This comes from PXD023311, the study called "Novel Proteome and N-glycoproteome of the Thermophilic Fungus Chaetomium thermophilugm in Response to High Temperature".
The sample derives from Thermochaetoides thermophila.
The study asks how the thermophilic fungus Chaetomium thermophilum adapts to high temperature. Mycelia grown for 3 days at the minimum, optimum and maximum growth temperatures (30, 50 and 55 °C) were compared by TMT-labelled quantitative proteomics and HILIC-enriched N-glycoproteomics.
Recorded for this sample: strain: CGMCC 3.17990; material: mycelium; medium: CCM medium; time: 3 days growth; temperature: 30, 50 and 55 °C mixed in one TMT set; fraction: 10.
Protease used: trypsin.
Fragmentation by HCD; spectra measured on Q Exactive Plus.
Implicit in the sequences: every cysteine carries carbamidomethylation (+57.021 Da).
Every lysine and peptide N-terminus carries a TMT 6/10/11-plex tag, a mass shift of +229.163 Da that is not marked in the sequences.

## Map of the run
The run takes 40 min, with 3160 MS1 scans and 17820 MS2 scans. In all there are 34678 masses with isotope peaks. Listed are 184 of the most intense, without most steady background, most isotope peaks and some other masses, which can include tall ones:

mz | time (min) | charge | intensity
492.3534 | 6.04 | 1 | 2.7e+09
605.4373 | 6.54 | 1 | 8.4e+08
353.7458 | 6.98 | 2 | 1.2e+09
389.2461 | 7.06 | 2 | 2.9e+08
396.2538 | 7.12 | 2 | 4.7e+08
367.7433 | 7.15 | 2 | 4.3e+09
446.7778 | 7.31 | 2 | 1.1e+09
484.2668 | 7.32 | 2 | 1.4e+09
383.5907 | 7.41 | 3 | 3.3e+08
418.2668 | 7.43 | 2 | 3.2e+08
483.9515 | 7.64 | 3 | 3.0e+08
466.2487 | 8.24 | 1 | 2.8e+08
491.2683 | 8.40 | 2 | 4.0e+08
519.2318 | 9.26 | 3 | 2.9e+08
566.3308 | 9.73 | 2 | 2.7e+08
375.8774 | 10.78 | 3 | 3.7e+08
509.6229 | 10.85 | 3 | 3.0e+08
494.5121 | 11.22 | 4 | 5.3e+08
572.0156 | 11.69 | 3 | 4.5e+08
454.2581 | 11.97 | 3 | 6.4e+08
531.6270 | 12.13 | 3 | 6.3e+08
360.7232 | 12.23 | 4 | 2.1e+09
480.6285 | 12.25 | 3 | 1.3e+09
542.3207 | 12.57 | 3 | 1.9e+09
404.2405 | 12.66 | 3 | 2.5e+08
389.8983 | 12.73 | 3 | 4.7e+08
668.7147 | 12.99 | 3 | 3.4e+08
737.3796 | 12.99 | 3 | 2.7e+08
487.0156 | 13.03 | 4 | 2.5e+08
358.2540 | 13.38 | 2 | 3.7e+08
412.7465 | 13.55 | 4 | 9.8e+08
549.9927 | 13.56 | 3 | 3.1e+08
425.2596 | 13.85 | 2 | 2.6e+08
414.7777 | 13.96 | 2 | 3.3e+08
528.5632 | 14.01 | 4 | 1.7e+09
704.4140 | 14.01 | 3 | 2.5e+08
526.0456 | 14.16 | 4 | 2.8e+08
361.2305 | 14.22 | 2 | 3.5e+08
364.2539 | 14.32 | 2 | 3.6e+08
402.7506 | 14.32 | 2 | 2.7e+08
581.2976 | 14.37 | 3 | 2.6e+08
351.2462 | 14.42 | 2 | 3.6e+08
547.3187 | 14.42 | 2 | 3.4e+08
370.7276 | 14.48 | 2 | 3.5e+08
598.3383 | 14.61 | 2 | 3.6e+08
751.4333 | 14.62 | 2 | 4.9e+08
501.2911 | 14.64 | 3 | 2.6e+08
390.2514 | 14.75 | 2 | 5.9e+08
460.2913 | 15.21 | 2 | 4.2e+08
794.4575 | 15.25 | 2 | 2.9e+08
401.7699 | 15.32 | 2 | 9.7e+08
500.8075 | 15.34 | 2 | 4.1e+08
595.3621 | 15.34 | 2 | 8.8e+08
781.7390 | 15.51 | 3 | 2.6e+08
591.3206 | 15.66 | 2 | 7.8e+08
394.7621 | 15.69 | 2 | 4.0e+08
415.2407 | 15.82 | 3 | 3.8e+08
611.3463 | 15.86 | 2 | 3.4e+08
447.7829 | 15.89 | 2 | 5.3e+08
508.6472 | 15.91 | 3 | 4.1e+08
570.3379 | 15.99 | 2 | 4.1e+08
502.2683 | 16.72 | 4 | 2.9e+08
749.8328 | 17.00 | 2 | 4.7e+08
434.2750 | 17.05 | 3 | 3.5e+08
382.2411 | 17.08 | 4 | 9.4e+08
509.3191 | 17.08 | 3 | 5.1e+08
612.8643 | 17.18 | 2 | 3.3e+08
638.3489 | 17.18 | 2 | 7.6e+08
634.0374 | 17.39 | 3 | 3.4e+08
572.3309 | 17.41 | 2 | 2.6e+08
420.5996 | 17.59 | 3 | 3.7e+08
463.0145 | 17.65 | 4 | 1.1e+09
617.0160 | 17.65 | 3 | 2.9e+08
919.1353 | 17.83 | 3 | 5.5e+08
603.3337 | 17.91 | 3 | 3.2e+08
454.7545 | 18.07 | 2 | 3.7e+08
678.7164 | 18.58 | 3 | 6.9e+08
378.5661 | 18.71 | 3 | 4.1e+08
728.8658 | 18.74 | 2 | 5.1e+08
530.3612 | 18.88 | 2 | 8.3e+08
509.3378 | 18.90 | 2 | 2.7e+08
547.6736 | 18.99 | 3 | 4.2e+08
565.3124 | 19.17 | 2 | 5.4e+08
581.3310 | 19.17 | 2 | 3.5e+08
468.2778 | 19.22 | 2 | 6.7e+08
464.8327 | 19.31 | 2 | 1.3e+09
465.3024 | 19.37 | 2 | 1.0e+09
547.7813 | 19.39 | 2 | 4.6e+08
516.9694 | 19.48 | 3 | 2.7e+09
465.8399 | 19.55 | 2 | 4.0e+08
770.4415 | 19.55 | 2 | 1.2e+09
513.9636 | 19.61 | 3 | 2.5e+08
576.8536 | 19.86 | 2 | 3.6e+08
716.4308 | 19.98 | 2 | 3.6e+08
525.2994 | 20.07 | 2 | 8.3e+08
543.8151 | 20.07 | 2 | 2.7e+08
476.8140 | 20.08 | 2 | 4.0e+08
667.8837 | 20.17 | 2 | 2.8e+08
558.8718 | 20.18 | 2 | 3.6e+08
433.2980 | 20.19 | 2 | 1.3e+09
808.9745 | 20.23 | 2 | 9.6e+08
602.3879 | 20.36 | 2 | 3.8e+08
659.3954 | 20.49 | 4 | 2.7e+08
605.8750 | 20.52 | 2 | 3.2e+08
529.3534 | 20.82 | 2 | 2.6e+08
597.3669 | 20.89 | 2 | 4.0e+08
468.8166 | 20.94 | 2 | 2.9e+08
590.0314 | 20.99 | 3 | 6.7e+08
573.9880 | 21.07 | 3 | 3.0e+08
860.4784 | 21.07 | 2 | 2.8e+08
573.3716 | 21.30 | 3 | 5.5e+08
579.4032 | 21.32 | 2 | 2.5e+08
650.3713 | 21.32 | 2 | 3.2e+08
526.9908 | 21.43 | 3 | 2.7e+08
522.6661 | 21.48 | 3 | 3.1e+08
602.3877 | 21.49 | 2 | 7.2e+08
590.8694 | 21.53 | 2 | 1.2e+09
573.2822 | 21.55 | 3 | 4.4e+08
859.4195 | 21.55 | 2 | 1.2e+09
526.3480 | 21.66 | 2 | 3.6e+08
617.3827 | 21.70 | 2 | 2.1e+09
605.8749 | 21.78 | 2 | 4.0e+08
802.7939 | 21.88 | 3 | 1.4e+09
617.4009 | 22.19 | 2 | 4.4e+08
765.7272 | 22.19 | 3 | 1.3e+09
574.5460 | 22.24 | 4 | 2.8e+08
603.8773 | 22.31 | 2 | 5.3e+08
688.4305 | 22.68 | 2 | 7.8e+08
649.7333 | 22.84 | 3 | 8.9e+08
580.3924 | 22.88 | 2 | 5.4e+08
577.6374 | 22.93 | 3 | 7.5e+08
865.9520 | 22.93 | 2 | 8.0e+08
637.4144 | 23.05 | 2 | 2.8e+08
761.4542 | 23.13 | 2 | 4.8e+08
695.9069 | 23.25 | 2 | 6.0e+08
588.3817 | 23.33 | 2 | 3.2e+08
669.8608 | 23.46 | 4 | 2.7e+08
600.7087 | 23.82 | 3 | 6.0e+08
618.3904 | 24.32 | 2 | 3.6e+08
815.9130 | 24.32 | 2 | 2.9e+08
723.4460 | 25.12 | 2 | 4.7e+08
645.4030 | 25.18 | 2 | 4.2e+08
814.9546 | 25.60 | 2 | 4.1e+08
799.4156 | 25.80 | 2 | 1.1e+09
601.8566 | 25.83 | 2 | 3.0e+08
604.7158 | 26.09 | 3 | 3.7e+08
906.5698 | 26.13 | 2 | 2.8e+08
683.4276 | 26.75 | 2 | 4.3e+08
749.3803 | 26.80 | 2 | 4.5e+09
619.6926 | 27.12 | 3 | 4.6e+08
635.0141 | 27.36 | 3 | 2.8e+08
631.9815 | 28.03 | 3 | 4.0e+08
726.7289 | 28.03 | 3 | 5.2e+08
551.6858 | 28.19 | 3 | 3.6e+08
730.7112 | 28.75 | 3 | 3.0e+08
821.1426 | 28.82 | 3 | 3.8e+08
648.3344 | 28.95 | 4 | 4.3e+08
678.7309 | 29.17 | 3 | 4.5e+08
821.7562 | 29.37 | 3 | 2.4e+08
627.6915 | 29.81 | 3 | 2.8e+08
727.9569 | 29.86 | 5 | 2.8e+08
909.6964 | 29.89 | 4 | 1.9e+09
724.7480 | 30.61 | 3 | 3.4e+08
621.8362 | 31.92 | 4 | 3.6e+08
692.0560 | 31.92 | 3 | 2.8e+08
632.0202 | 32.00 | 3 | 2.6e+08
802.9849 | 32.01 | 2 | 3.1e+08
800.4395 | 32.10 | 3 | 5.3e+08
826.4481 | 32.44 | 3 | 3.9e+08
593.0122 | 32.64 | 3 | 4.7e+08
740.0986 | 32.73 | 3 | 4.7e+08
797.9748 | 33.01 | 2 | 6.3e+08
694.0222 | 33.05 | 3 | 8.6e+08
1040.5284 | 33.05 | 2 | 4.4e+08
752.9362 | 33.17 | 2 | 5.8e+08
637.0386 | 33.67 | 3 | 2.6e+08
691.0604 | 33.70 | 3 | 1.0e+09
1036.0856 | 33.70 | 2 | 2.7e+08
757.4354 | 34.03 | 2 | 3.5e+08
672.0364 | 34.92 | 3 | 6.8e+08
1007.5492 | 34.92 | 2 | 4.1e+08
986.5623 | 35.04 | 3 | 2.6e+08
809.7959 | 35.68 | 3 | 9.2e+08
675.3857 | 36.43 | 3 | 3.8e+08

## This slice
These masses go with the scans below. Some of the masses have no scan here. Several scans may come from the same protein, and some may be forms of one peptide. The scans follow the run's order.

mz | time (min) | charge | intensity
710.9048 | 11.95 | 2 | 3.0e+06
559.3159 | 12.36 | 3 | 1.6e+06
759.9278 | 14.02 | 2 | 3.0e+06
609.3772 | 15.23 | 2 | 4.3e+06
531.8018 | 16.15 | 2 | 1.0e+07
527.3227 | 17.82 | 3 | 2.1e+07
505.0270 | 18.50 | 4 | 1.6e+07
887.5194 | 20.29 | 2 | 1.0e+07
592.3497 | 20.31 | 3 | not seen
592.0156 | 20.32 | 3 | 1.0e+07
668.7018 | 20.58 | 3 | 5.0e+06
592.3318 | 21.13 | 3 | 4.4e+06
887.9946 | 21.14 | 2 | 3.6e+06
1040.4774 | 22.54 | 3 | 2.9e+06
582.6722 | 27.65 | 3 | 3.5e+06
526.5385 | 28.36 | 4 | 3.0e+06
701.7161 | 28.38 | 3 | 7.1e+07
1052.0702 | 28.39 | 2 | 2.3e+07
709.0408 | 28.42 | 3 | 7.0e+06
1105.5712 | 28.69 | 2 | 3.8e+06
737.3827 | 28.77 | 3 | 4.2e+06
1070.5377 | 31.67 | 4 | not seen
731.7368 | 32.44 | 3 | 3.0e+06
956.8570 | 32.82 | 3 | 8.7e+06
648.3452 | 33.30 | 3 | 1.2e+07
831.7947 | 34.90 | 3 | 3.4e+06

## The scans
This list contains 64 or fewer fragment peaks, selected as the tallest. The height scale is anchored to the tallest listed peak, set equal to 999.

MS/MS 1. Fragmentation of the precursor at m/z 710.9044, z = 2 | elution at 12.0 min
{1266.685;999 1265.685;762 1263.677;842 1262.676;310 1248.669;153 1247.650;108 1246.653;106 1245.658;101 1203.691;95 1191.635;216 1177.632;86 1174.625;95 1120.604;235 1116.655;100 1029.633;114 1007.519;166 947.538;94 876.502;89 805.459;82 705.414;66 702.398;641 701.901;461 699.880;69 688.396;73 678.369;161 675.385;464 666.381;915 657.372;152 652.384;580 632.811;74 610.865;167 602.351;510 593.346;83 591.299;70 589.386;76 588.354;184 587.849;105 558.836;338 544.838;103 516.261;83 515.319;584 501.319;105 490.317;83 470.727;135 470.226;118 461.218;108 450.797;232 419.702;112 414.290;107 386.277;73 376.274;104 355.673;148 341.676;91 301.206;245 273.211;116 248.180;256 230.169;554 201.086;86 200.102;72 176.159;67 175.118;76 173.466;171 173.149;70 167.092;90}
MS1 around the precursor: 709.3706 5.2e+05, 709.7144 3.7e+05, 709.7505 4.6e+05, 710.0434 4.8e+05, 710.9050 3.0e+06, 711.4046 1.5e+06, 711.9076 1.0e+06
Best hit: ALKEESSQA, probability 99%
Source protein: Uncharacterized protein (CTHT_0066230, G0SGG3, Chaetomium thermophilum)
Explained peaks:
y2-H2O 200.102
y2-NH3 201.086
tag ion 230.169
a1 273.211
b1 301.206
b2 414.290
b4^2+ 450.797
b5^2+ 515.319
b6^2+ 558.836
b7-H2O^2+ 593.346
b7^2+ 602.351
b8-H2O^2+ 657.372
b8^2+ 666.381
precursor-H2O^2+ 701.901
precursor-NH3^2+ 702.398
y7 1007.519
b5 1029.633
b6 1116.655
y8 1120.604
b7 1203.691

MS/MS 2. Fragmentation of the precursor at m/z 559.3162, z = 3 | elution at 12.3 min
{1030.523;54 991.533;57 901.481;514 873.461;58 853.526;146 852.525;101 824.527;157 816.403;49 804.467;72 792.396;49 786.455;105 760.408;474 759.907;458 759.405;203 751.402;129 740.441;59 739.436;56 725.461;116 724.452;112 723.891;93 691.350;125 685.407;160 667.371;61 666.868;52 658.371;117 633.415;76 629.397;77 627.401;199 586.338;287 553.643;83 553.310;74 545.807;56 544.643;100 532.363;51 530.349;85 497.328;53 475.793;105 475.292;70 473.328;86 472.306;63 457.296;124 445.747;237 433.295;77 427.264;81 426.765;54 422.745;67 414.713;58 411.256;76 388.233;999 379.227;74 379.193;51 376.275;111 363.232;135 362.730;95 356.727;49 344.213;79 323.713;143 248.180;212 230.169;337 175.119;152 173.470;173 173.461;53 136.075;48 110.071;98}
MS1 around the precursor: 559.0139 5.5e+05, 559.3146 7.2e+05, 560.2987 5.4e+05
Best hit: NIEVTN(deam)ENKR, probability 98%
Source protein: E3 ubiquitin-protein ligase RSP5 (RSP5, G0S9J5, Chaetomium thermophilum)
Explained peaks:
y1 175.119
tag ion 230.169
y3^2+ 323.713
b1 344.213
y4-H2O^2+ 379.227
y4^2+ 388.233
y5^2+ 445.747
b2 457.296
y7^2+ 545.807
precursor-H2O^3+ 553.310
precursor-NH3^3+ 553.643
b3 586.338
y3-NH3 629.397
y9^2+ 666.868
y9^2+ isotope 667.371
b4 685.407
b5 786.455
y5-NH3 873.461
b6 901.481
y6 991.533
b7 1030.523

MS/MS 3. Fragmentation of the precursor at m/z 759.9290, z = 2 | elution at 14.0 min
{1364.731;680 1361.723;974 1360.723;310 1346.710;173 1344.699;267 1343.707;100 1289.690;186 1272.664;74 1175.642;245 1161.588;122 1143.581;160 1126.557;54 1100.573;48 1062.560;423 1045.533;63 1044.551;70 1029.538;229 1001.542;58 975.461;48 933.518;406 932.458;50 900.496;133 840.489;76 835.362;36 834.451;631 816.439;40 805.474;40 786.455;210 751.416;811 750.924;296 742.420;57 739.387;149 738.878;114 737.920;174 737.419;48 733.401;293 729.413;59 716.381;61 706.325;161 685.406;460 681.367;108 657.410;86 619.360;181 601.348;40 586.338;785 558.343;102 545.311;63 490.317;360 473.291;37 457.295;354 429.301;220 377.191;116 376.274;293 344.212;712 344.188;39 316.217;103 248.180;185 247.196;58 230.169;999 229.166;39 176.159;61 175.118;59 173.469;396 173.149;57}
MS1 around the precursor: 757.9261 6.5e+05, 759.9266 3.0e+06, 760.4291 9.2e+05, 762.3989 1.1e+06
Against scan 2, this peptide measures about 157.08 Da lighter. Shared peaks include scan 2's b1, b2, b3, b4 and b5. Moved by the same mass: that scan's y6 to 834.451 (y5 here).
Best hit: NIEVTNENK, probability 99%
Source protein: E3 ubiquitin-protein ligase RSP5 (RSP5, G0S9J5, Chaetomium thermophilum)
Explained peaks:
tag ion 230.169
a1 316.217
b1 344.212
y1 376.274
a2 429.301
b2 457.295
y2-NH3 473.291
y2 490.317
a3 558.343
b3 586.338
y3-H2O 601.348
y3 619.360
a4 657.410
b4 685.406
y4-NH3 716.381
y4 733.401
precursor-H2O^2+ 750.924
precursor-NH3^2+ 751.416
b5 786.455
y5-H2O 816.439
y5 834.451
b6 900.496
y6 933.518
a7 1001.542
b7 1029.538
y7-H2O 1044.551
y7-NH3 1045.533
y7 1062.560
b8-NH3 1126.557
b8 1143.581
y8 1175.642

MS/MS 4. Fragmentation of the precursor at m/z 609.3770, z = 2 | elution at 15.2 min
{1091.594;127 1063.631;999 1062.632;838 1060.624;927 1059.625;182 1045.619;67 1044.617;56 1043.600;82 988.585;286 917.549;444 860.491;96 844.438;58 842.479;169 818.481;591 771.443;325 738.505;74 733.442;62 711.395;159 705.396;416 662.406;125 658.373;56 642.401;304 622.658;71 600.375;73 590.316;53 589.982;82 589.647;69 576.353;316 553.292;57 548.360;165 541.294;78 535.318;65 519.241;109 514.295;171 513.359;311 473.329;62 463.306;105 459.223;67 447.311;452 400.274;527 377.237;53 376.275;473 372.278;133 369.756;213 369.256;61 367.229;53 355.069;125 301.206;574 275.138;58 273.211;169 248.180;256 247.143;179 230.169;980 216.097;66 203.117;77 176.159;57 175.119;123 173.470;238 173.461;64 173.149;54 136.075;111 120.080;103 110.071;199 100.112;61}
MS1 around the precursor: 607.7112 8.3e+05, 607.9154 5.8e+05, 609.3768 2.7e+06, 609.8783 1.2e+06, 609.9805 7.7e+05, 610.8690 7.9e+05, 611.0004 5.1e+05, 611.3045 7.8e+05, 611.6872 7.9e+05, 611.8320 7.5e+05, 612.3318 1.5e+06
Best hit: no confident match

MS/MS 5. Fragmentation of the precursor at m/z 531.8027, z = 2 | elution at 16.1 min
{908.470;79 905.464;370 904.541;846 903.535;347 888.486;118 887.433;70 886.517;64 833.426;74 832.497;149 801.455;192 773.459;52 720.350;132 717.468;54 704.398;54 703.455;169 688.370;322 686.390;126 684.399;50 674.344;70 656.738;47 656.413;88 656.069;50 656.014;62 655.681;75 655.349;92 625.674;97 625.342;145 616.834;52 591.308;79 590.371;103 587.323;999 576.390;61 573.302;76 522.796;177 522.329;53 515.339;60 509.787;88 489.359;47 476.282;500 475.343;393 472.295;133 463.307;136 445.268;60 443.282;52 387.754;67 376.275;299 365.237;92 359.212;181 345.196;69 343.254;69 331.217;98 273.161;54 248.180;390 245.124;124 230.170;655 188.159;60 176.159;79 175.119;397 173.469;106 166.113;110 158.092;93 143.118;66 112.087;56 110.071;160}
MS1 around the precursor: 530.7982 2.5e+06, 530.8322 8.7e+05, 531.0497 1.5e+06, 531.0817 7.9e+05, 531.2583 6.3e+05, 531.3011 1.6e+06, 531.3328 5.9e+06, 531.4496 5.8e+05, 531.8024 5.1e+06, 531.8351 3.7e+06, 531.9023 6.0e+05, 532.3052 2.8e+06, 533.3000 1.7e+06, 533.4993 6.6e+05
Best hit: LEDTLSR, probability 99%
Source protein: Uncharacterized protein (CTHT_0040020, G0S8R0, Chaetomium thermophilum)
Explained peaks:
immonium R-NH3 112.087
y1-NH3 158.092
y1 175.119
tag ion 230.170
y2-NH3 245.124
b1 343.254
b2 472.295
y4 476.282
precursor-H2O^2+ 522.796
y5-H2O 573.302
b3 587.323
y5 591.308
b4 688.370
y6 720.350
a5 773.459
b5 801.455
b6 888.486

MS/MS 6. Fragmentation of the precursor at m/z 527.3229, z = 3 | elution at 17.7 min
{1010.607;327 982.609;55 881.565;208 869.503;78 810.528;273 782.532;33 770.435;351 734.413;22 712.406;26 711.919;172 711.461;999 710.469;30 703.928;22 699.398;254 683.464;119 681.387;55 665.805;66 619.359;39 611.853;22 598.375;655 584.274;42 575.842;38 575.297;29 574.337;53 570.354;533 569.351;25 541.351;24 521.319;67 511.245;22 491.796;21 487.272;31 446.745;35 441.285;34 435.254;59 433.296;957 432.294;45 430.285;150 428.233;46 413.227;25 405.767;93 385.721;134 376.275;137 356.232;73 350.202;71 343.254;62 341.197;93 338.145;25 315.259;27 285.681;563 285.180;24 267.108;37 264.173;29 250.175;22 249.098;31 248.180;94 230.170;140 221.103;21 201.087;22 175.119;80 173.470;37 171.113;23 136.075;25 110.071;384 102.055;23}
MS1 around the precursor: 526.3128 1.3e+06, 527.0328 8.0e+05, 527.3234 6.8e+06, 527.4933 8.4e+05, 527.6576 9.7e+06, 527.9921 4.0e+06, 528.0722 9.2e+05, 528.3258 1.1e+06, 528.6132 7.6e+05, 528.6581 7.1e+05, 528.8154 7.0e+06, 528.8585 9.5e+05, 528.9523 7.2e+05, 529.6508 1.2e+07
Best hit: LSPALVAEHGK, probability 99%
Source protein: Putative chaperone binding protein (CTHT_0043630, G0S8W2, Chaetomium thermophilum)
Explained peaks:
immonium E 102.055
immonium H 110.071
int. VA 171.113
int. AE 201.087
tag ion 230.170
int. EH-H2O 249.098
int. EH 267.108
y3^2+ 285.681
a1 315.259
int. AEH 338.145
y4-H2O^2+ 341.197
b1 343.254
y4^2+ 350.202
y1 376.275
y5^2+ 385.721
b2 430.285
y2 433.296
y6^2+ 435.254
y7^2+ 491.796
precursor-H2O^3+ 521.319
y3 570.354
b9^2+ 574.337
y9^2+ 575.842
b4 598.375
y10^2+ 619.359
y4-H2O 681.387
a5 683.464
y4 699.398
b5 711.461
y5 770.435
a6 782.532
b6 810.528
y6 869.503
b7 881.565
a8 982.609
b8 1010.607

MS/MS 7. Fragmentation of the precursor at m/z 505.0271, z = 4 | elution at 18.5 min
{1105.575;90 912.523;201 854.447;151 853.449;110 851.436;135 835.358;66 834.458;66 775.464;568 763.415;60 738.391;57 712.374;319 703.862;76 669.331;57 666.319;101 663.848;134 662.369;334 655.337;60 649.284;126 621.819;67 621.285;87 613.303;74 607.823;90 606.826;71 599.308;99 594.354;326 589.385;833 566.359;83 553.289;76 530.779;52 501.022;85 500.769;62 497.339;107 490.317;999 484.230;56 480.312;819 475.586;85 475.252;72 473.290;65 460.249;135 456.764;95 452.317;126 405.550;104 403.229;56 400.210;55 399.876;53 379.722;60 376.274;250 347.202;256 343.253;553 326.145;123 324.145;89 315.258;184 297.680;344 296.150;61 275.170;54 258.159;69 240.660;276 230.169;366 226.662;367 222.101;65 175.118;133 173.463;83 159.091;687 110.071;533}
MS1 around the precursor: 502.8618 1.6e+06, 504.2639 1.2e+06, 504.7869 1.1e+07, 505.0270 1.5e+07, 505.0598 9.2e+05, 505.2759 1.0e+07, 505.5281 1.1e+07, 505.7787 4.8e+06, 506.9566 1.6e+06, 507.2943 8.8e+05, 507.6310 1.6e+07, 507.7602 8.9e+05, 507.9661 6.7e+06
Best hit: LHNPNNWHWVNK, probability 99%
Source protein: Putative chaperone binding protein (CTHT_0043630, G0S8W2, Chaetomium thermophilum)
Explained peaks:
immonium H 110.071
immonium W 159.091
tag ion 230.169
b2^2+ 240.660
int. WH-CO 296.150
b3^2+ 297.680
a1 315.258
int. WH 324.145
int. NPN 326.145
b1 343.253
y1 376.274
y4-NH3^2+ 379.722
b5^2+ 403.229
a2 452.317
y5^2+ 456.764
b6^2+ 460.249
y2-NH3 473.290
y9^3+ 475.252
y9^3+ isotope 475.586
b2 480.312
y2 490.317
precursor-NH3^4+ 500.769
precursor-NH3^4+ isotope 501.022
b7^2+ 553.289
a3 566.359
y3 589.385
b3 594.354
y7^2+ 606.826
b8-NH3^2+ 613.303
b8^2+ 621.819
int. PNNWH 649.284
y8-NH3^2+ 655.337
y8^2+ 663.848
y9-NH3^2+ 703.862
y9^2+ 712.374
y4 775.464
int. PNNWHW 835.358
y5 912.523
b7 1105.575

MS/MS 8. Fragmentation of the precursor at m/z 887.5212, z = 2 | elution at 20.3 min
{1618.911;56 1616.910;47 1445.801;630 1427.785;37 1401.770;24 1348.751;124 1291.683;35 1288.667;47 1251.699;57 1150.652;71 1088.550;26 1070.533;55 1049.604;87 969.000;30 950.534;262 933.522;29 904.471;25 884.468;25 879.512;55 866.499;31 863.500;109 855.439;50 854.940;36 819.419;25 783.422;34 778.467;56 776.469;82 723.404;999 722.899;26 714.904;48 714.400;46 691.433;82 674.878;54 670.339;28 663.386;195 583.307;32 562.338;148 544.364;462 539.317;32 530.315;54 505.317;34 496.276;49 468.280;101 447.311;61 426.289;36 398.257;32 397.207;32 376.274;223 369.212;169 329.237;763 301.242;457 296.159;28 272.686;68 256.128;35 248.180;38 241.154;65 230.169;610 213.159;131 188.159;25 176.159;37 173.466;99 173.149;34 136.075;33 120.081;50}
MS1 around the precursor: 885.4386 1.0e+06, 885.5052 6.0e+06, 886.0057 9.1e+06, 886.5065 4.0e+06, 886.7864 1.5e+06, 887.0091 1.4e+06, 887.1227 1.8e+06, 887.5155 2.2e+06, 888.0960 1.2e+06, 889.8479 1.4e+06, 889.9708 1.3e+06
Best hit: VPPTTVSSITGEK, probability 99%
Source protein: Ribosomal protein (CTHT_0034790, G0S6G0, Chaetomium thermophilum)
Explained peaks:
tag ion 230.169
int. PPT 296.159
a1 301.242
b1 329.237
y1 376.274
int. PPTT 397.207
b2 426.289
int. PPTTV 496.276
y2 505.317
y3 562.338
int. PPTTVS 583.307
y4 663.386
y11^2+ 674.878
y12-H2O^2+ 714.400
y12-H2O^2+ isotope 714.904
y12^2+ 723.404
y5 776.469
y6 863.500
y7 950.534
y8 1049.604
y9 1150.652
y10 1251.699
y11 1348.751
y12-H2O 1427.785
y12 1445.801

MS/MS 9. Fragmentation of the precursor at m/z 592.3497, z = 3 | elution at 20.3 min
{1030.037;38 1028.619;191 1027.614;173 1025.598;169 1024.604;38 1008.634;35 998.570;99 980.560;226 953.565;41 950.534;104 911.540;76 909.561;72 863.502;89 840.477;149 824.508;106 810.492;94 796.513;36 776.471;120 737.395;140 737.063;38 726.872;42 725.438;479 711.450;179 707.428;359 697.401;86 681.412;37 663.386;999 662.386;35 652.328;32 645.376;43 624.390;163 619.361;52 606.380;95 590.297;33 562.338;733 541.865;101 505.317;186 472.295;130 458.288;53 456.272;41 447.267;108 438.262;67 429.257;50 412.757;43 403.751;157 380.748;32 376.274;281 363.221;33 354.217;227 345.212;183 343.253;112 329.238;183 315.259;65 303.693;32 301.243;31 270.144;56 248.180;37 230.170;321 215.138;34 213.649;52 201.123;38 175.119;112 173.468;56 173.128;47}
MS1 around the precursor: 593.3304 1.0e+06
Best hit: VPPTTVSSITGEK picked at isotope +1, probability 99%
Source protein: Ribosomal protein (CTHT_0034790, G0S6G0, Chaetomium thermophilum)
Explained peaks:
int. TV-CO 173.128
int. TV 201.123
int. IT 215.138
tag ion 230.170
a1 301.243
b1 329.238
y1 376.274
y2 505.317
y3 562.338
b4-H2O 606.380
b4 624.390
y4-H2O 645.376
y4 663.386
b5-H2O 707.428
b5 725.438
y5 776.471
a6 796.513
b6 824.508
y6 863.502
b7 911.540
y7 950.534
b8-H2O 980.560
b8 998.570

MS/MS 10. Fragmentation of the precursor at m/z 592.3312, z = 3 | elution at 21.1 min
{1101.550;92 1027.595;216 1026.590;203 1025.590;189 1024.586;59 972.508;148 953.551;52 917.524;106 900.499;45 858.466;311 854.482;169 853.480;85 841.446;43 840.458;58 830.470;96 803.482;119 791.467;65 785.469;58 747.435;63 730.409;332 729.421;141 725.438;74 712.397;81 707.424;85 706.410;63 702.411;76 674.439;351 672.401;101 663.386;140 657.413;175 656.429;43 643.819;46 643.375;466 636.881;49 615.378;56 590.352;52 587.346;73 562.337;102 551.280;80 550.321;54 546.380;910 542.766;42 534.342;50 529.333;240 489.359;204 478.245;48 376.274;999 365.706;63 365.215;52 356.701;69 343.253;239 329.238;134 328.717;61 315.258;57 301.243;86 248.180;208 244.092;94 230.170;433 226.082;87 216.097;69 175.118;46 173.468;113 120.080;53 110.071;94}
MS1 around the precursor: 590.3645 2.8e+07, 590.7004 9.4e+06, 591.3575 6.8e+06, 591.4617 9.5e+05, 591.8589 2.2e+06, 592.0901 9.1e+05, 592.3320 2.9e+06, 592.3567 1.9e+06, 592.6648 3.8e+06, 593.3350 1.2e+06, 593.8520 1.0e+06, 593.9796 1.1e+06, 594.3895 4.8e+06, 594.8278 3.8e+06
Best hit: IWNSQNEQGIK, probability 99%
Source protein: Protein CSN12 homolog (CTHT_0056910, G0SCE3, Chaetomium thermophilum)
Explained peaks:
int. SQ 216.097
int. NE-H2O 226.082
tag ion 230.170
int. NE 244.092
a1 315.258
b1 343.253
y1 376.274
y2 489.359
b2 529.333
y3 546.380
a3 615.378
b3 643.375
y4-H2O 656.429
y4-NH3 657.413
y4 674.439
a4 702.411
b4-H2O 712.397
b4 730.409
y5-H2O 785.469
y5 803.482
a5 830.470
b5-H2O 840.458
b5-NH3 841.446
b5 858.466
y6-NH3 900.499
y6 917.524
b6 972.508
b7 1101.550

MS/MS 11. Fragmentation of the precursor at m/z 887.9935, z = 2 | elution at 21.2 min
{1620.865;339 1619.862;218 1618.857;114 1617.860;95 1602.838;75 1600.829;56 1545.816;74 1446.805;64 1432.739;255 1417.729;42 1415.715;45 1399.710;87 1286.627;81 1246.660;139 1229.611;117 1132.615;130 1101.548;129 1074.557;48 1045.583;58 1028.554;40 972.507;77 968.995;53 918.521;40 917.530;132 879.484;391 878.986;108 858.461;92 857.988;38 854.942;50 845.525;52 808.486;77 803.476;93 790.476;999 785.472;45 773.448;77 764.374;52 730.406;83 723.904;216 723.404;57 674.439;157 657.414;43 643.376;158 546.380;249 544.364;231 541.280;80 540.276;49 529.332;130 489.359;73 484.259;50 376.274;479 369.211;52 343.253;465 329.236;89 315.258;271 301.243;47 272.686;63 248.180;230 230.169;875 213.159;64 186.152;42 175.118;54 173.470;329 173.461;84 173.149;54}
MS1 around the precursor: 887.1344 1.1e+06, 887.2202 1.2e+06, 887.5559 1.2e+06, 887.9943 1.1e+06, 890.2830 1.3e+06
The same neutral mass as scan 10, in a different charge state and at about the same time. The peaks in common include scan 10's b6, b7, y1, y2, y3, y4, y5 and y6.
Best hit: IWNSQNEQGIK, probability 99%
Source protein: Protein CSN12 homolog (CTHT_0056910, G0SCE3, Chaetomium thermophilum)
Explained peaks:
tag ion 230.169
a1 315.258
b1 343.253
y1 376.274
y2 489.359
b2 529.332
y3 546.380
b3 643.376
y4-NH3 657.414
y4 674.439
b4 730.406
y5-H2O 785.472
y5 803.476
b5 858.461
precursor-H2O^2+ 878.986
precursor-NH3^2+ 879.484
y6 917.530
b6 972.507
y7-NH3 1028.554
y7 1045.583
b7 1101.548
y8 1132.615
b8 1229.611
y9 1246.660
b9 1286.627
b10 1399.710
y10-NH3 1415.715
y10 1432.739

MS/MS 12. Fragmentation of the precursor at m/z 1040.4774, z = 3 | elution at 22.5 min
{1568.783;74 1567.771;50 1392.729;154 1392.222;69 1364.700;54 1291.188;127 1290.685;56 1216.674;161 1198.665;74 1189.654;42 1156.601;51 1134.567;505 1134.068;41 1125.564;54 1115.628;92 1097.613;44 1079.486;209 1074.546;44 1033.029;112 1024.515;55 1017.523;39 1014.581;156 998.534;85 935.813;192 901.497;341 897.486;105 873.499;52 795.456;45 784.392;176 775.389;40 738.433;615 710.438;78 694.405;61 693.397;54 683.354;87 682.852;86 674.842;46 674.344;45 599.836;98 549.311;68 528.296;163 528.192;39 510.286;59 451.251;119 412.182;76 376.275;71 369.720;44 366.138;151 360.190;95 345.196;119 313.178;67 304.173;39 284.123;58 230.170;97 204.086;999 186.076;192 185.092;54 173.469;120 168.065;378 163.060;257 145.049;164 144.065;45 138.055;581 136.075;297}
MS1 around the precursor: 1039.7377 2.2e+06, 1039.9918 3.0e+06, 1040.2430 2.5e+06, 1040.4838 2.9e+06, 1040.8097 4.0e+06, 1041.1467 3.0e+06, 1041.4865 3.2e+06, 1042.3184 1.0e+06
Best hit: not identified

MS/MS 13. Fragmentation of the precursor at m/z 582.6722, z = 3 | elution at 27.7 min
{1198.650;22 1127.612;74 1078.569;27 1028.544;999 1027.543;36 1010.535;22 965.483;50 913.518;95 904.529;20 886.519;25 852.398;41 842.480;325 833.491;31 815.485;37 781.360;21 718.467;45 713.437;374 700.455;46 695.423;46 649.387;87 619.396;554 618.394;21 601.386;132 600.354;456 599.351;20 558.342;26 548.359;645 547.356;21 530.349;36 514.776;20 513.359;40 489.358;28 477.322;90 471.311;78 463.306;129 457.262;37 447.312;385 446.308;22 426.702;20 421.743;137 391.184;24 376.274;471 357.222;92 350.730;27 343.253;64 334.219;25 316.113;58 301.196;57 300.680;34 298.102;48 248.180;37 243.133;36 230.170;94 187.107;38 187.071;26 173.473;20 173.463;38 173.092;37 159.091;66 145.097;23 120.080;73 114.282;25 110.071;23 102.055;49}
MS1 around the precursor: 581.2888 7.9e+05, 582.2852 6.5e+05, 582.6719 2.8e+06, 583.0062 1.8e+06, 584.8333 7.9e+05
Best hit: IQELEADVATAK, probability 99%
Source protein: Putative kinesin family protein (CTHT_0004430, G0RZW3, Chaetomium thermophilum)
Explained peaks:
immonium E 102.055
int. AT-CO 145.097
int. AT 173.092
int. AD 187.071
tag ion 230.170
int. EL 243.133
int. EAD-H2O 298.102
y4-H2O^2+ 301.196
int. EAD 316.113
b1 343.253
y5-H2O^2+ 350.730
y1 376.274
y2 447.312
b2 471.311
y3-H2O 530.349
y3 548.359
b3 600.354
y4-H2O 601.386
y4 619.396
b4-H2O 695.423
y5-H2O 700.455
b4 713.437
y5 718.467
y6-H2O 815.485
y6 833.491
b5 842.480
y7-H2O 886.519
y7 904.529
b6 913.518
b7-H2O 1010.535
b7 1028.544
b8 1127.612
b9 1198.650

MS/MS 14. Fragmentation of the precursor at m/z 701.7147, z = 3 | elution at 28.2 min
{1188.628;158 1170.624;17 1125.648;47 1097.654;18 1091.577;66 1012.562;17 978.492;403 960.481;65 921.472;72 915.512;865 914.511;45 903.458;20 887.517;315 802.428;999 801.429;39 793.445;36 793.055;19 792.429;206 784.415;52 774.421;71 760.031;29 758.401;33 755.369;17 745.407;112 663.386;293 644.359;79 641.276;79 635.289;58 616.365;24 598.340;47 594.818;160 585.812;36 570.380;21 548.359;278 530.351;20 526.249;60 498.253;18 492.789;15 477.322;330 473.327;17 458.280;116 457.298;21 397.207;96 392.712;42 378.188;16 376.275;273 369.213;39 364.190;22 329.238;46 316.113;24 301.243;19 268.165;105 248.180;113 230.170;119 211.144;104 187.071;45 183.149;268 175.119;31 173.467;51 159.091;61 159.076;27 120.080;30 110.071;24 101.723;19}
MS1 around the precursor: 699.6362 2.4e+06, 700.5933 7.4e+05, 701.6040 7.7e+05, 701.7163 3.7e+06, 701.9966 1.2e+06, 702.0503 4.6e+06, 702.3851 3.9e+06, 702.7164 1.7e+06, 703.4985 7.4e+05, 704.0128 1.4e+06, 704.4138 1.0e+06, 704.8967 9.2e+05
Best hit: VEWTGIPIGEEDATK, probability 99%
Source protein: Putative chaperone binding protein (CTHT_0043630, G0S8W2, Chaetomium thermophilum)
Explained peaks:
int. TG 159.076
immonium W 159.091
int. IP-CO 183.149
int. GE 187.071
int. IP 211.144
tag ion 230.170
int. GIP 268.165
a1 301.243
int. GEE 316.113
b1 329.238
int. TGIP 369.213
y1 376.275
int. PIGE 397.207
b2 458.280
y2 477.322
int. PIGEE 526.249
y3-H2O 530.351
y3 548.359
y9-H2O^2+ 585.812
y9^2+ 594.818
a3 616.365
int. PIGEED 641.276
b3 644.359
y4 663.386
b4 745.407
y5-H2O 774.421
b5-H2O 784.415
y5 792.429
b5 802.428
a6 887.517
y6-H2O 903.458
b6 915.512
y6 921.472
y7-H2O 960.481
y7 978.492
b7 1012.562
y8 1091.577
a8 1097.654
b8 1125.648
y9-H2O 1170.624
y9 1188.628

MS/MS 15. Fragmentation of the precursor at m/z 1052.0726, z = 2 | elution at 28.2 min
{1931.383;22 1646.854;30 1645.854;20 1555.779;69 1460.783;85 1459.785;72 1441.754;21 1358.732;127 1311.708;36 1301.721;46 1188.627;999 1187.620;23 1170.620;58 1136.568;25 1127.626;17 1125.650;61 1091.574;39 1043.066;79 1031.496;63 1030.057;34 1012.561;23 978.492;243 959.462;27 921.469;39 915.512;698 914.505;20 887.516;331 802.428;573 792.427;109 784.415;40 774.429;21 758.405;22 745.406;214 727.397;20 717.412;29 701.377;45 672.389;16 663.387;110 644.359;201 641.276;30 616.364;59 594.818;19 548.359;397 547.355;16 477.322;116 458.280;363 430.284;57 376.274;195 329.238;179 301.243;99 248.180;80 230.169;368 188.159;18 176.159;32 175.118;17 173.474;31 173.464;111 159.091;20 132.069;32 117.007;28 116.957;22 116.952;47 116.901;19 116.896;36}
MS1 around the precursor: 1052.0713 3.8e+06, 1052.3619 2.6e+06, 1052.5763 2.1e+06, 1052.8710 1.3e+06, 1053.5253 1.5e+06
The same neutral mass as scan 14, at another charge and at about the same time. The peaks in common include that scan's y3, y4, y5, y6, y7, y8, y9 and y9^2+.
Best hit: VEWTGIPIGEEDATK, probability 99%
Source protein: Putative chaperone binding protein (CTHT_0043630, G0S8W2, Chaetomium thermophilum)
Explained peaks:
immonium W 159.091
tag ion 230.169
a1 301.243
b1 329.238
y1 376.274
a2 430.284
b2 458.280
y2 477.322
y3 548.359
y9^2+ 594.818
a3 616.364
int. PIGEED 641.276
b3 644.359
y4 663.387
a4 717.412
b4-H2O 727.397
b4 745.406
a5 774.429
b5-H2O 784.415
y5 792.427
b5 802.428
a6 887.516
b6 915.512
y6 921.469
y7 978.492
b7 1012.561
precursor-H2O^2+ 1043.066
y8 1091.574
b8 1125.650
y9-H2O 1170.620
y9 1188.627
y10 1301.721
b10 1311.708
y11 1358.732
y12 1459.785
y12 isotope 1460.783
b12 1555.779
y13 1645.854
y13 isotope 1646.854

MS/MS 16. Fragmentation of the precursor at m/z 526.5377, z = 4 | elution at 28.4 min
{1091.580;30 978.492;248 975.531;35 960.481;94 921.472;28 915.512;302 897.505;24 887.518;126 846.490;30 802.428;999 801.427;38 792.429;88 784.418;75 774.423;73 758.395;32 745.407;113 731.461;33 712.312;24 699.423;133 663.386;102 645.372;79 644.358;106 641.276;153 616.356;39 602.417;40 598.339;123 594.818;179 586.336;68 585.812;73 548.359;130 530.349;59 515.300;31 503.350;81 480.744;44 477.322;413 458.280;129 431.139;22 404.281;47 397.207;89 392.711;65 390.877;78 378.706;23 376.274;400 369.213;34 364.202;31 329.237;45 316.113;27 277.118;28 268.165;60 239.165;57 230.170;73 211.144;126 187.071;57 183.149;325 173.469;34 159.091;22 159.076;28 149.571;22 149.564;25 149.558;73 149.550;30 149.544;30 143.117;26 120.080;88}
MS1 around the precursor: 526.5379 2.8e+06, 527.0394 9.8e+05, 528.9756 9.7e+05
Same neutral mass as scan 14, at another charge and at about the same time. Shared peaks include that scan's y2, y3, y4, y5, y6, y7, y8 and y9^2+.
Best hit: VEWTGIPIGEEDATK, probability 99%
Source protein: Putative chaperone binding protein (CTHT_0043630, G0S8W2, Chaetomium thermophilum)
Explained peaks:
int. TG 159.076
immonium W 159.091
int. IP-CO 183.149
int. GE 187.071
int. IP 211.144
tag ion 230.170
y2^2+ 239.165
int. GIP 268.165
int. GEE 316.113
b1 329.237
int. TGIP 369.213
y1 376.274
int. PIGE 397.207
int. GEED 431.139
b2 458.280
y2 477.322
y7-H2O^2+ 480.744
y3-H2O 530.349
y3 548.359
y9-H2O^2+ 585.812
y9^2+ 594.818
int. PIGEED 641.276
b3 644.358
y4-H2O 645.372
y4 663.386
b4 745.407
y5-H2O 774.423
b5-H2O 784.418
y5 792.429
b5 802.428
a6 887.518
b6-H2O 897.505
b6 915.512
y6 921.472
y7-H2O 960.481
y7 978.492
y8 1091.580

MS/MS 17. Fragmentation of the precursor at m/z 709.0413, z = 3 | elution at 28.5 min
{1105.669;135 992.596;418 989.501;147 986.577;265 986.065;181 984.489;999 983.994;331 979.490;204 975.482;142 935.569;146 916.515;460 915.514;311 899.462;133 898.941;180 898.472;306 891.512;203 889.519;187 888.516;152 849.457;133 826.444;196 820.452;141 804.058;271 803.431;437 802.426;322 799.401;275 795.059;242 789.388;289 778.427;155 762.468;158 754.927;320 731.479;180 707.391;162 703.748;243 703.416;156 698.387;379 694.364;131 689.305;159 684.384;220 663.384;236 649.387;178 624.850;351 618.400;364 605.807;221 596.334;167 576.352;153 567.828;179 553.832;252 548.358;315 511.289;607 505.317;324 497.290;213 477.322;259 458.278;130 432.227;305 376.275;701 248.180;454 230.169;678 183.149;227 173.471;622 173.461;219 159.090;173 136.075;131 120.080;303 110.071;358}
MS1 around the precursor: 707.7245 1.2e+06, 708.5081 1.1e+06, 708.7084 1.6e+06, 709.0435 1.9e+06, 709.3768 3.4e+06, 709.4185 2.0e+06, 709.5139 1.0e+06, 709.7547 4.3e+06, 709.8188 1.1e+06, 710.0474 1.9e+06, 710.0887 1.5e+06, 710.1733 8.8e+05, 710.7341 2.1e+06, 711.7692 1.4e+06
Against scan 15, this peptide measures about 21.97 Da heavier. Recurring here: scan 15's b2, b5, b6, y1, y2, y3 and y4. Moved by the same mass, divided by the ion's charge: scan 15's y9^2+ to 605.807.
Best hit: VEWTGIPIGEEDATK, carrying a sodium ion in place of a proton (+21.982 Da) at an undetermined site, probability 90%
Source protein: Putative chaperone binding protein (CTHT_0043630, G0S8W2, Chaetomium thermophilum)
Explained peaks:
immonium W 159.090
tag ion 230.169
y1 376.275
b2 458.278
y2 477.322
y3 548.358
y9^2+ 605.807
y4 663.384
b5 802.426
y14^2+ 898.941
b6 915.514

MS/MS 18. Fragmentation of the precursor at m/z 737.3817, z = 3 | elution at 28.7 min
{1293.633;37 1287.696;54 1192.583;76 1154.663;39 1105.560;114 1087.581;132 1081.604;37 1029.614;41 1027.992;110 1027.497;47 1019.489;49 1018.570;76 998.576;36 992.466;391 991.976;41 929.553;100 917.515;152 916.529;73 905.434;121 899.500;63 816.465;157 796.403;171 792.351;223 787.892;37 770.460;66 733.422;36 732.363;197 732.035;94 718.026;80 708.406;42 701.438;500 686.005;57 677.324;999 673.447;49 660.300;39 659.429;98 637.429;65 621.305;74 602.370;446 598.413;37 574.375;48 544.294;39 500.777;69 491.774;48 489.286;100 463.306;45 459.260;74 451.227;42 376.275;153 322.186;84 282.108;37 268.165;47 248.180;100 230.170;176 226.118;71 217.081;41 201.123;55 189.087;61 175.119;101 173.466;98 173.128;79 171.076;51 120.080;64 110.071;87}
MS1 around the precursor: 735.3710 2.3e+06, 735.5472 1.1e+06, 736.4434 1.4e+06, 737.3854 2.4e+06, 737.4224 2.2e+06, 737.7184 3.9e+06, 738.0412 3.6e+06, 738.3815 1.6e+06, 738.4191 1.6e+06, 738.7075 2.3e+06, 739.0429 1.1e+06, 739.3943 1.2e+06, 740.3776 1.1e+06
Best hit: TGTLVN(deam)TTSLSIDPEEFR, probability 99%
Source protein: Putative chaperone binding protein (CTHT_0043630, G0S8W2, Chaetomium thermophilum)
Explained peaks:
immonium F 120.080
int. TS-H2O 171.076
int. SL-CO 173.128
y1 175.119
int. TS 189.087
int. SL 201.123
int. N(deam)T 217.081
y3^2+ 226.118
tag ion 230.170
y2 322.186
y3 451.227
b3 489.286
a4 574.375
b4 602.370
y5-NH3 660.300
a5 673.447
y5 677.324
b5 701.438
y6 792.351
b6 816.465
b7-H2O 899.500
y7 905.434
b7 917.515
y8 992.466
b9-H2O 1087.581
y9 1105.560
y10 1192.583
b11-H2O 1287.696
y11 1293.633

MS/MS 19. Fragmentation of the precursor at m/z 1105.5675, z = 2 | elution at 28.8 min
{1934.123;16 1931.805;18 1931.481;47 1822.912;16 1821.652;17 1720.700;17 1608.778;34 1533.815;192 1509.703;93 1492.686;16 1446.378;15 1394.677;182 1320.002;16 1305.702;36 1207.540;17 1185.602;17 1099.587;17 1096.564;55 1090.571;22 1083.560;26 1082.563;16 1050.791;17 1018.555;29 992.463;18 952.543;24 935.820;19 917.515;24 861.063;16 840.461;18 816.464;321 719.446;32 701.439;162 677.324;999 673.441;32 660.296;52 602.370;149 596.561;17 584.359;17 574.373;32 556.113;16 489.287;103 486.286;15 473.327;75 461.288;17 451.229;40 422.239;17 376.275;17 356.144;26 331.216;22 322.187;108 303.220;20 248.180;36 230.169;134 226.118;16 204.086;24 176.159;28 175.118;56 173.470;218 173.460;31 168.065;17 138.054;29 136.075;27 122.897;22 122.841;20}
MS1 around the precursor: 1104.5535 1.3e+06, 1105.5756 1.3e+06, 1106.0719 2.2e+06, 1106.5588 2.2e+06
Same neutral mass as scan 18, at another charge and at about the same time. The peaks in common include that scan's b5, b6, b7, y1, y2, y3, y5 and y8.
Best hit: TGTLVN(deam)TTSLSIDPEEFR, probability 99%
Source protein: Putative chaperone binding protein (CTHT_0043630, G0S8W2, Chaetomium thermophilum)
Explained peaks:
y1 175.118
tag ion 230.169
a1 303.220
y2 322.187
b1 331.216
int. PEE 356.144
y3 451.229
a3 461.288
b3 489.287
a4 574.373
b4-H2O 584.359
b4 602.370
y5-NH3 660.296
a5 673.441
y5 677.324
b5 701.439
b6 816.464
b7 917.515
y8 992.463
b8 1018.555
precursor-H2O^2+ 1096.564
b11 1305.702
y12 1394.677
y13-NH3 1492.686
y13 1509.703
b13 1533.815
y14 1608.778
y16 1822.912

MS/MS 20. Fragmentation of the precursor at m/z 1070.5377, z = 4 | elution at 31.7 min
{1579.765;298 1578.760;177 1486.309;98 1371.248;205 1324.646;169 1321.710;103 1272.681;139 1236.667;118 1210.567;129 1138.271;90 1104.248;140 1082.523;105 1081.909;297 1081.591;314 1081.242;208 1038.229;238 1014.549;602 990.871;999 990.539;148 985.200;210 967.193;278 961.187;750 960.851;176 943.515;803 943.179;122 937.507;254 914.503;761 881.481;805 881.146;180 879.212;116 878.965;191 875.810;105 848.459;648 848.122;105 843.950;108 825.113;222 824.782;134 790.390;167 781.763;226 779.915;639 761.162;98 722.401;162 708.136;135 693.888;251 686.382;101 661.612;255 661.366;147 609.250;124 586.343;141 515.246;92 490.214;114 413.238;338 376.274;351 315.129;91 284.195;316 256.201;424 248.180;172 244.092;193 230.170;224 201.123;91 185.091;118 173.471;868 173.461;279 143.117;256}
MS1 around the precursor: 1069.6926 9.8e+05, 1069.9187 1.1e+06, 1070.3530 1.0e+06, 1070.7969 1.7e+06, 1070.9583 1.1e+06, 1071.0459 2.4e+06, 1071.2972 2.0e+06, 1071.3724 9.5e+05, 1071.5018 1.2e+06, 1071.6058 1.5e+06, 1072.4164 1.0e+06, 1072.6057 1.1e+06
Best hit: no peptide assigned

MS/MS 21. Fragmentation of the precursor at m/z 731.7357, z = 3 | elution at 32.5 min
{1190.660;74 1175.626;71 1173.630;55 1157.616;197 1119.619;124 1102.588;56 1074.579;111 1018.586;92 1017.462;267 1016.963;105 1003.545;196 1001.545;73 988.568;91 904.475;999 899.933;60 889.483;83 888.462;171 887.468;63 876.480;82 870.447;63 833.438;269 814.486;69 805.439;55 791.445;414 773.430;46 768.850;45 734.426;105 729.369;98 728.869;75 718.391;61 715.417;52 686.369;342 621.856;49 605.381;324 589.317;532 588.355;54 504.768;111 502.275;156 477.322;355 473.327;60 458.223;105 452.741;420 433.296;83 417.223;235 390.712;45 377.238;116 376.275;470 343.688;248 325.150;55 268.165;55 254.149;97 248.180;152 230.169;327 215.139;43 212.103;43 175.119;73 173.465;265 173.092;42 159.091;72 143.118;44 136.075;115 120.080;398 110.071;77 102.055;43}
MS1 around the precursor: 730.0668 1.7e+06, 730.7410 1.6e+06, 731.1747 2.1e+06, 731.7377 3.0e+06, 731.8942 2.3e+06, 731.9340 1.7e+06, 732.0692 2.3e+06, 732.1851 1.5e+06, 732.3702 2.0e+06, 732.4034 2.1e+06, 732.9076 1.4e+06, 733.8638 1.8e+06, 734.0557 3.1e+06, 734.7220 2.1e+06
Best hit: FPDPFAVATINGEQTK, probability 99%
Source protein: E3 ubiquitin-protein ligase RSP5 (RSP5, G0S9J5, Chaetomium thermophilum)
Explained peaks:
immonium E 102.055
immonium F 120.080
int. AT 173.092
int. TI 215.139
tag ion 230.169
y1 376.275
b1 377.238
y2 477.322
y3-NH3 588.355
b3 589.317
y3 605.381
b4 686.369
y4 734.426
y5-H2O 773.430
y5 791.445
a5 805.439
b5 833.438
a6 876.480
y6-NH3 888.462
b6 904.475
y7-NH3 1001.545
b7 1003.545
b8 1074.579
y8-NH3 1102.588
y8 1119.619
b9-H2O 1157.616
y9-NH3 1173.630
b9 1175.626
y9 1190.660

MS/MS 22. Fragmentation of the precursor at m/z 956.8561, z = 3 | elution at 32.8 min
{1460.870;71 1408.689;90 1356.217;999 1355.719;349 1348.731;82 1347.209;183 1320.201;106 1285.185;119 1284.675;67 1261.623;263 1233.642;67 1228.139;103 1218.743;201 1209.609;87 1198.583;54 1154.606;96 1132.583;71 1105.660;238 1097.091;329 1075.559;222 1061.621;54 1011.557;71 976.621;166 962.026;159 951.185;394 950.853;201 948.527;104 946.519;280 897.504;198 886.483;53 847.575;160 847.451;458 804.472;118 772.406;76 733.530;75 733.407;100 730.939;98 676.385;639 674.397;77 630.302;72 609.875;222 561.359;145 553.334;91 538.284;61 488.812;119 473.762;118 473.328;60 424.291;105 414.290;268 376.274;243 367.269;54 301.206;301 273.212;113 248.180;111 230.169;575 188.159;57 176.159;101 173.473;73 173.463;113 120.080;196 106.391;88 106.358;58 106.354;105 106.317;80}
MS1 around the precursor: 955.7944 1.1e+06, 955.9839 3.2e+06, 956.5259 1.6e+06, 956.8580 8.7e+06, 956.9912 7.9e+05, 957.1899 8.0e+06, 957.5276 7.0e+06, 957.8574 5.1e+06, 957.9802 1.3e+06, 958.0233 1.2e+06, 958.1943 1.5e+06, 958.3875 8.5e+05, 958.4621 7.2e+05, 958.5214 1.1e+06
Best hit: ALFDGNVEGEFLELEENKK, probability 99%
Source protein: Putative chaperone binding protein (CTHT_0043630, G0S8W2, Chaetomium thermophilum)
Explained peaks:
immonium F 120.080
tag ion 230.169
a1 273.212
b1 301.206
y2^2+ 367.269
y1 376.274
b2 414.290
y3^2+ 424.291
y4^2+ 488.812
y5^2+ 553.334
b3 561.359
y6^2+ 609.875
y7^2+ 674.397
b4 676.385
y8^2+ 730.939
b5 733.407
y2 733.530
y9^2+ 804.472
b6 847.451
y3 847.575
y11^2+ 897.504
b7 946.519
precursor-H2O^3+ 950.853
precursor-NH3^3+ 951.185
y12^2+ 962.026
y4 976.621
y13^2+ 1011.557
b8 1075.559
y15^2+ 1097.091
y5 1105.660
b9 1132.583
y16^2+ 1154.606
y6 1218.743
y17^2+ 1228.139
b10 1261.623
y18^2+ 1284.675
y18^2+ isotope 1285.185
b11 1408.689
y8 1460.870

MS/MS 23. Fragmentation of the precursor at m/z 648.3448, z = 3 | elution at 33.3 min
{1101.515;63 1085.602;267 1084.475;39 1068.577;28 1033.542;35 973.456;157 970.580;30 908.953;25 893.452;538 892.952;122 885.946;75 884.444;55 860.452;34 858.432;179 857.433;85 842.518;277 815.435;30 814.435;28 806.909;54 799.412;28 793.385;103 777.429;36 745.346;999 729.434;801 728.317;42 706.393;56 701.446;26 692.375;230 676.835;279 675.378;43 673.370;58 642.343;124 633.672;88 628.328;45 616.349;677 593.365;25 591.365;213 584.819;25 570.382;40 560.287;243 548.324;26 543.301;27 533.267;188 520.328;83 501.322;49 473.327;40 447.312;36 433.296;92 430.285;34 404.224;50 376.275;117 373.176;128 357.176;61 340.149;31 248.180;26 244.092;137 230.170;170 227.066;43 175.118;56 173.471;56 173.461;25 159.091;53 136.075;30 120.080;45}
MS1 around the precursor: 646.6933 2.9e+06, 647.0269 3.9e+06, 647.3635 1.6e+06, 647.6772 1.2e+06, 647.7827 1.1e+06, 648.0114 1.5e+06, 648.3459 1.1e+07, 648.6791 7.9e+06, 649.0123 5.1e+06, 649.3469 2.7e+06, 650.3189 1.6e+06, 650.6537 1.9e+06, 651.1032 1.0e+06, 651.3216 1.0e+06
Best hit: SLADLLQDIPDETQR, probability 99%
Source protein: CMP/dCMP-type deaminase domain-containing protein (CTHT_0044570, G0S951, Chaetomium thermophilum)
Explained peaks:
y1 175.118
tag ion 230.170
int. QD 244.092
int. LQD 357.176
y6^2+ 373.176
y3 404.224
b2 430.285
a3 473.327
b3 501.322
y4 533.267
b4 616.349
precursor-H2O^3+ 642.343
y6-NH3 728.317
b5 729.434
y6 745.346
b6 842.518
y7 858.432
b7 970.580
y8 973.456
b8-NH3 1068.577
b8 1085.602
y9 1101.515

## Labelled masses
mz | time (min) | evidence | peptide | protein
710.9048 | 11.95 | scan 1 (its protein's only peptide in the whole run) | ALKEESSQA | Uncharacterized protein (G0SGG3) (rests on one peptide)
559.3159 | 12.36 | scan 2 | NIEVTN(deam)ENKR | RSP5
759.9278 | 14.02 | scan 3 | NIEVTNENK | RSP5
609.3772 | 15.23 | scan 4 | no label | -
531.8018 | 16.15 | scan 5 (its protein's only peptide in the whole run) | LEDTLSR | Uncharacterized protein (G0S8R0) (rests on one peptide)
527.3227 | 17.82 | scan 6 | LSPALVAEHGK | Putative chaperone binding protein (G0S8W2)
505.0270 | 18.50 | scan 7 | LHNPNNWHWVNK | Putative chaperone binding protein (G0S8W2)
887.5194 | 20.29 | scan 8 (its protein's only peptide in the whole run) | VPPTTVSSITGEK | Ribosomal protein (G0S6G0) (rests on one peptide)
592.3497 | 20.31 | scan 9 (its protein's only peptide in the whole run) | VPPTTVSSITGEK picked at isotope +1 | Ribosomal protein (G0S6G0) (rests on one peptide)
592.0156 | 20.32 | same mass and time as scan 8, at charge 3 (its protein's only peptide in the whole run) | VPPTTVSSITGEK | Ribosomal protein (G0S6G0) (rests on one peptide)
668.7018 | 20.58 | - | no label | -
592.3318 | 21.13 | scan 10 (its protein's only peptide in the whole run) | IWNSQNEQGIK | Protein CSN12 homolog (G0SCE3) (rests on one peptide)
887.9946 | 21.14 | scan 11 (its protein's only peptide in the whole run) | IWNSQNEQGIK | Protein CSN12 homolog (G0SCE3) (rests on one peptide)
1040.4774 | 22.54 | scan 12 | no label | -
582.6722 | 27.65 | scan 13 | IQELEADVATAK | Putative kinesin family protein (G0RZW3)
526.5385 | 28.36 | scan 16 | VEWTGIPIGEEDATK | Putative chaperone binding protein (G0S8W2)
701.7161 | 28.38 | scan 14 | VEWTGIPIGEEDATK | Putative chaperone binding protein (G0S8W2)
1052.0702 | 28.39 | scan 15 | VEWTGIPIGEEDATK | Putative chaperone binding protein (G0S8W2)
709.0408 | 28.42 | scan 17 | VEWTGIPIGEEDATK and a sodium ion in place of a proton (+21.982 Da), position not fixed by the fragments | Putative chaperone binding protein (G0S8W2)
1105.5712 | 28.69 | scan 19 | TGTLVN(deam)TTSLSIDPEEFR | Putative chaperone binding protein (G0S8W2)
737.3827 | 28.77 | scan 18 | TGTLVN(deam)TTSLSIDPEEFR | Putative chaperone binding protein (G0S8W2)
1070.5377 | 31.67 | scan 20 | no label | -
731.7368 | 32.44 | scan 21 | FPDPFAVATINGEQTK | RSP5
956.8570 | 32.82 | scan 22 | ALFDGNVEGEFLELEENKK | Putative chaperone binding protein (G0S8W2)
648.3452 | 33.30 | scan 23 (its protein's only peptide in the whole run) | SLADLLQDIPDETQR | CMP/dCMP-type deaminase domain-containing protein (G0S951) (rests on one peptide)
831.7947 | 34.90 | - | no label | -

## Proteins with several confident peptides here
- Scans 2, 3 and 21: 3 peptides of E3 ubiquitin-protein ligase RSP5 (RSP5, G0S9J5, Chaetomium thermophilum). These scans cover residues 34-49 and 643-652 of its 820 residues.
- Scans 6, 7, 14, 15, 16, 17, 18, 19 and 22: 5 peptides of Putative chaperone binding protein (CTHT_0043630, G0S8W2, Chaetomium thermophilum). These scans cover residues 3-14, 136-146, 189-206, 243-261 and 296-310 of its 654 residues.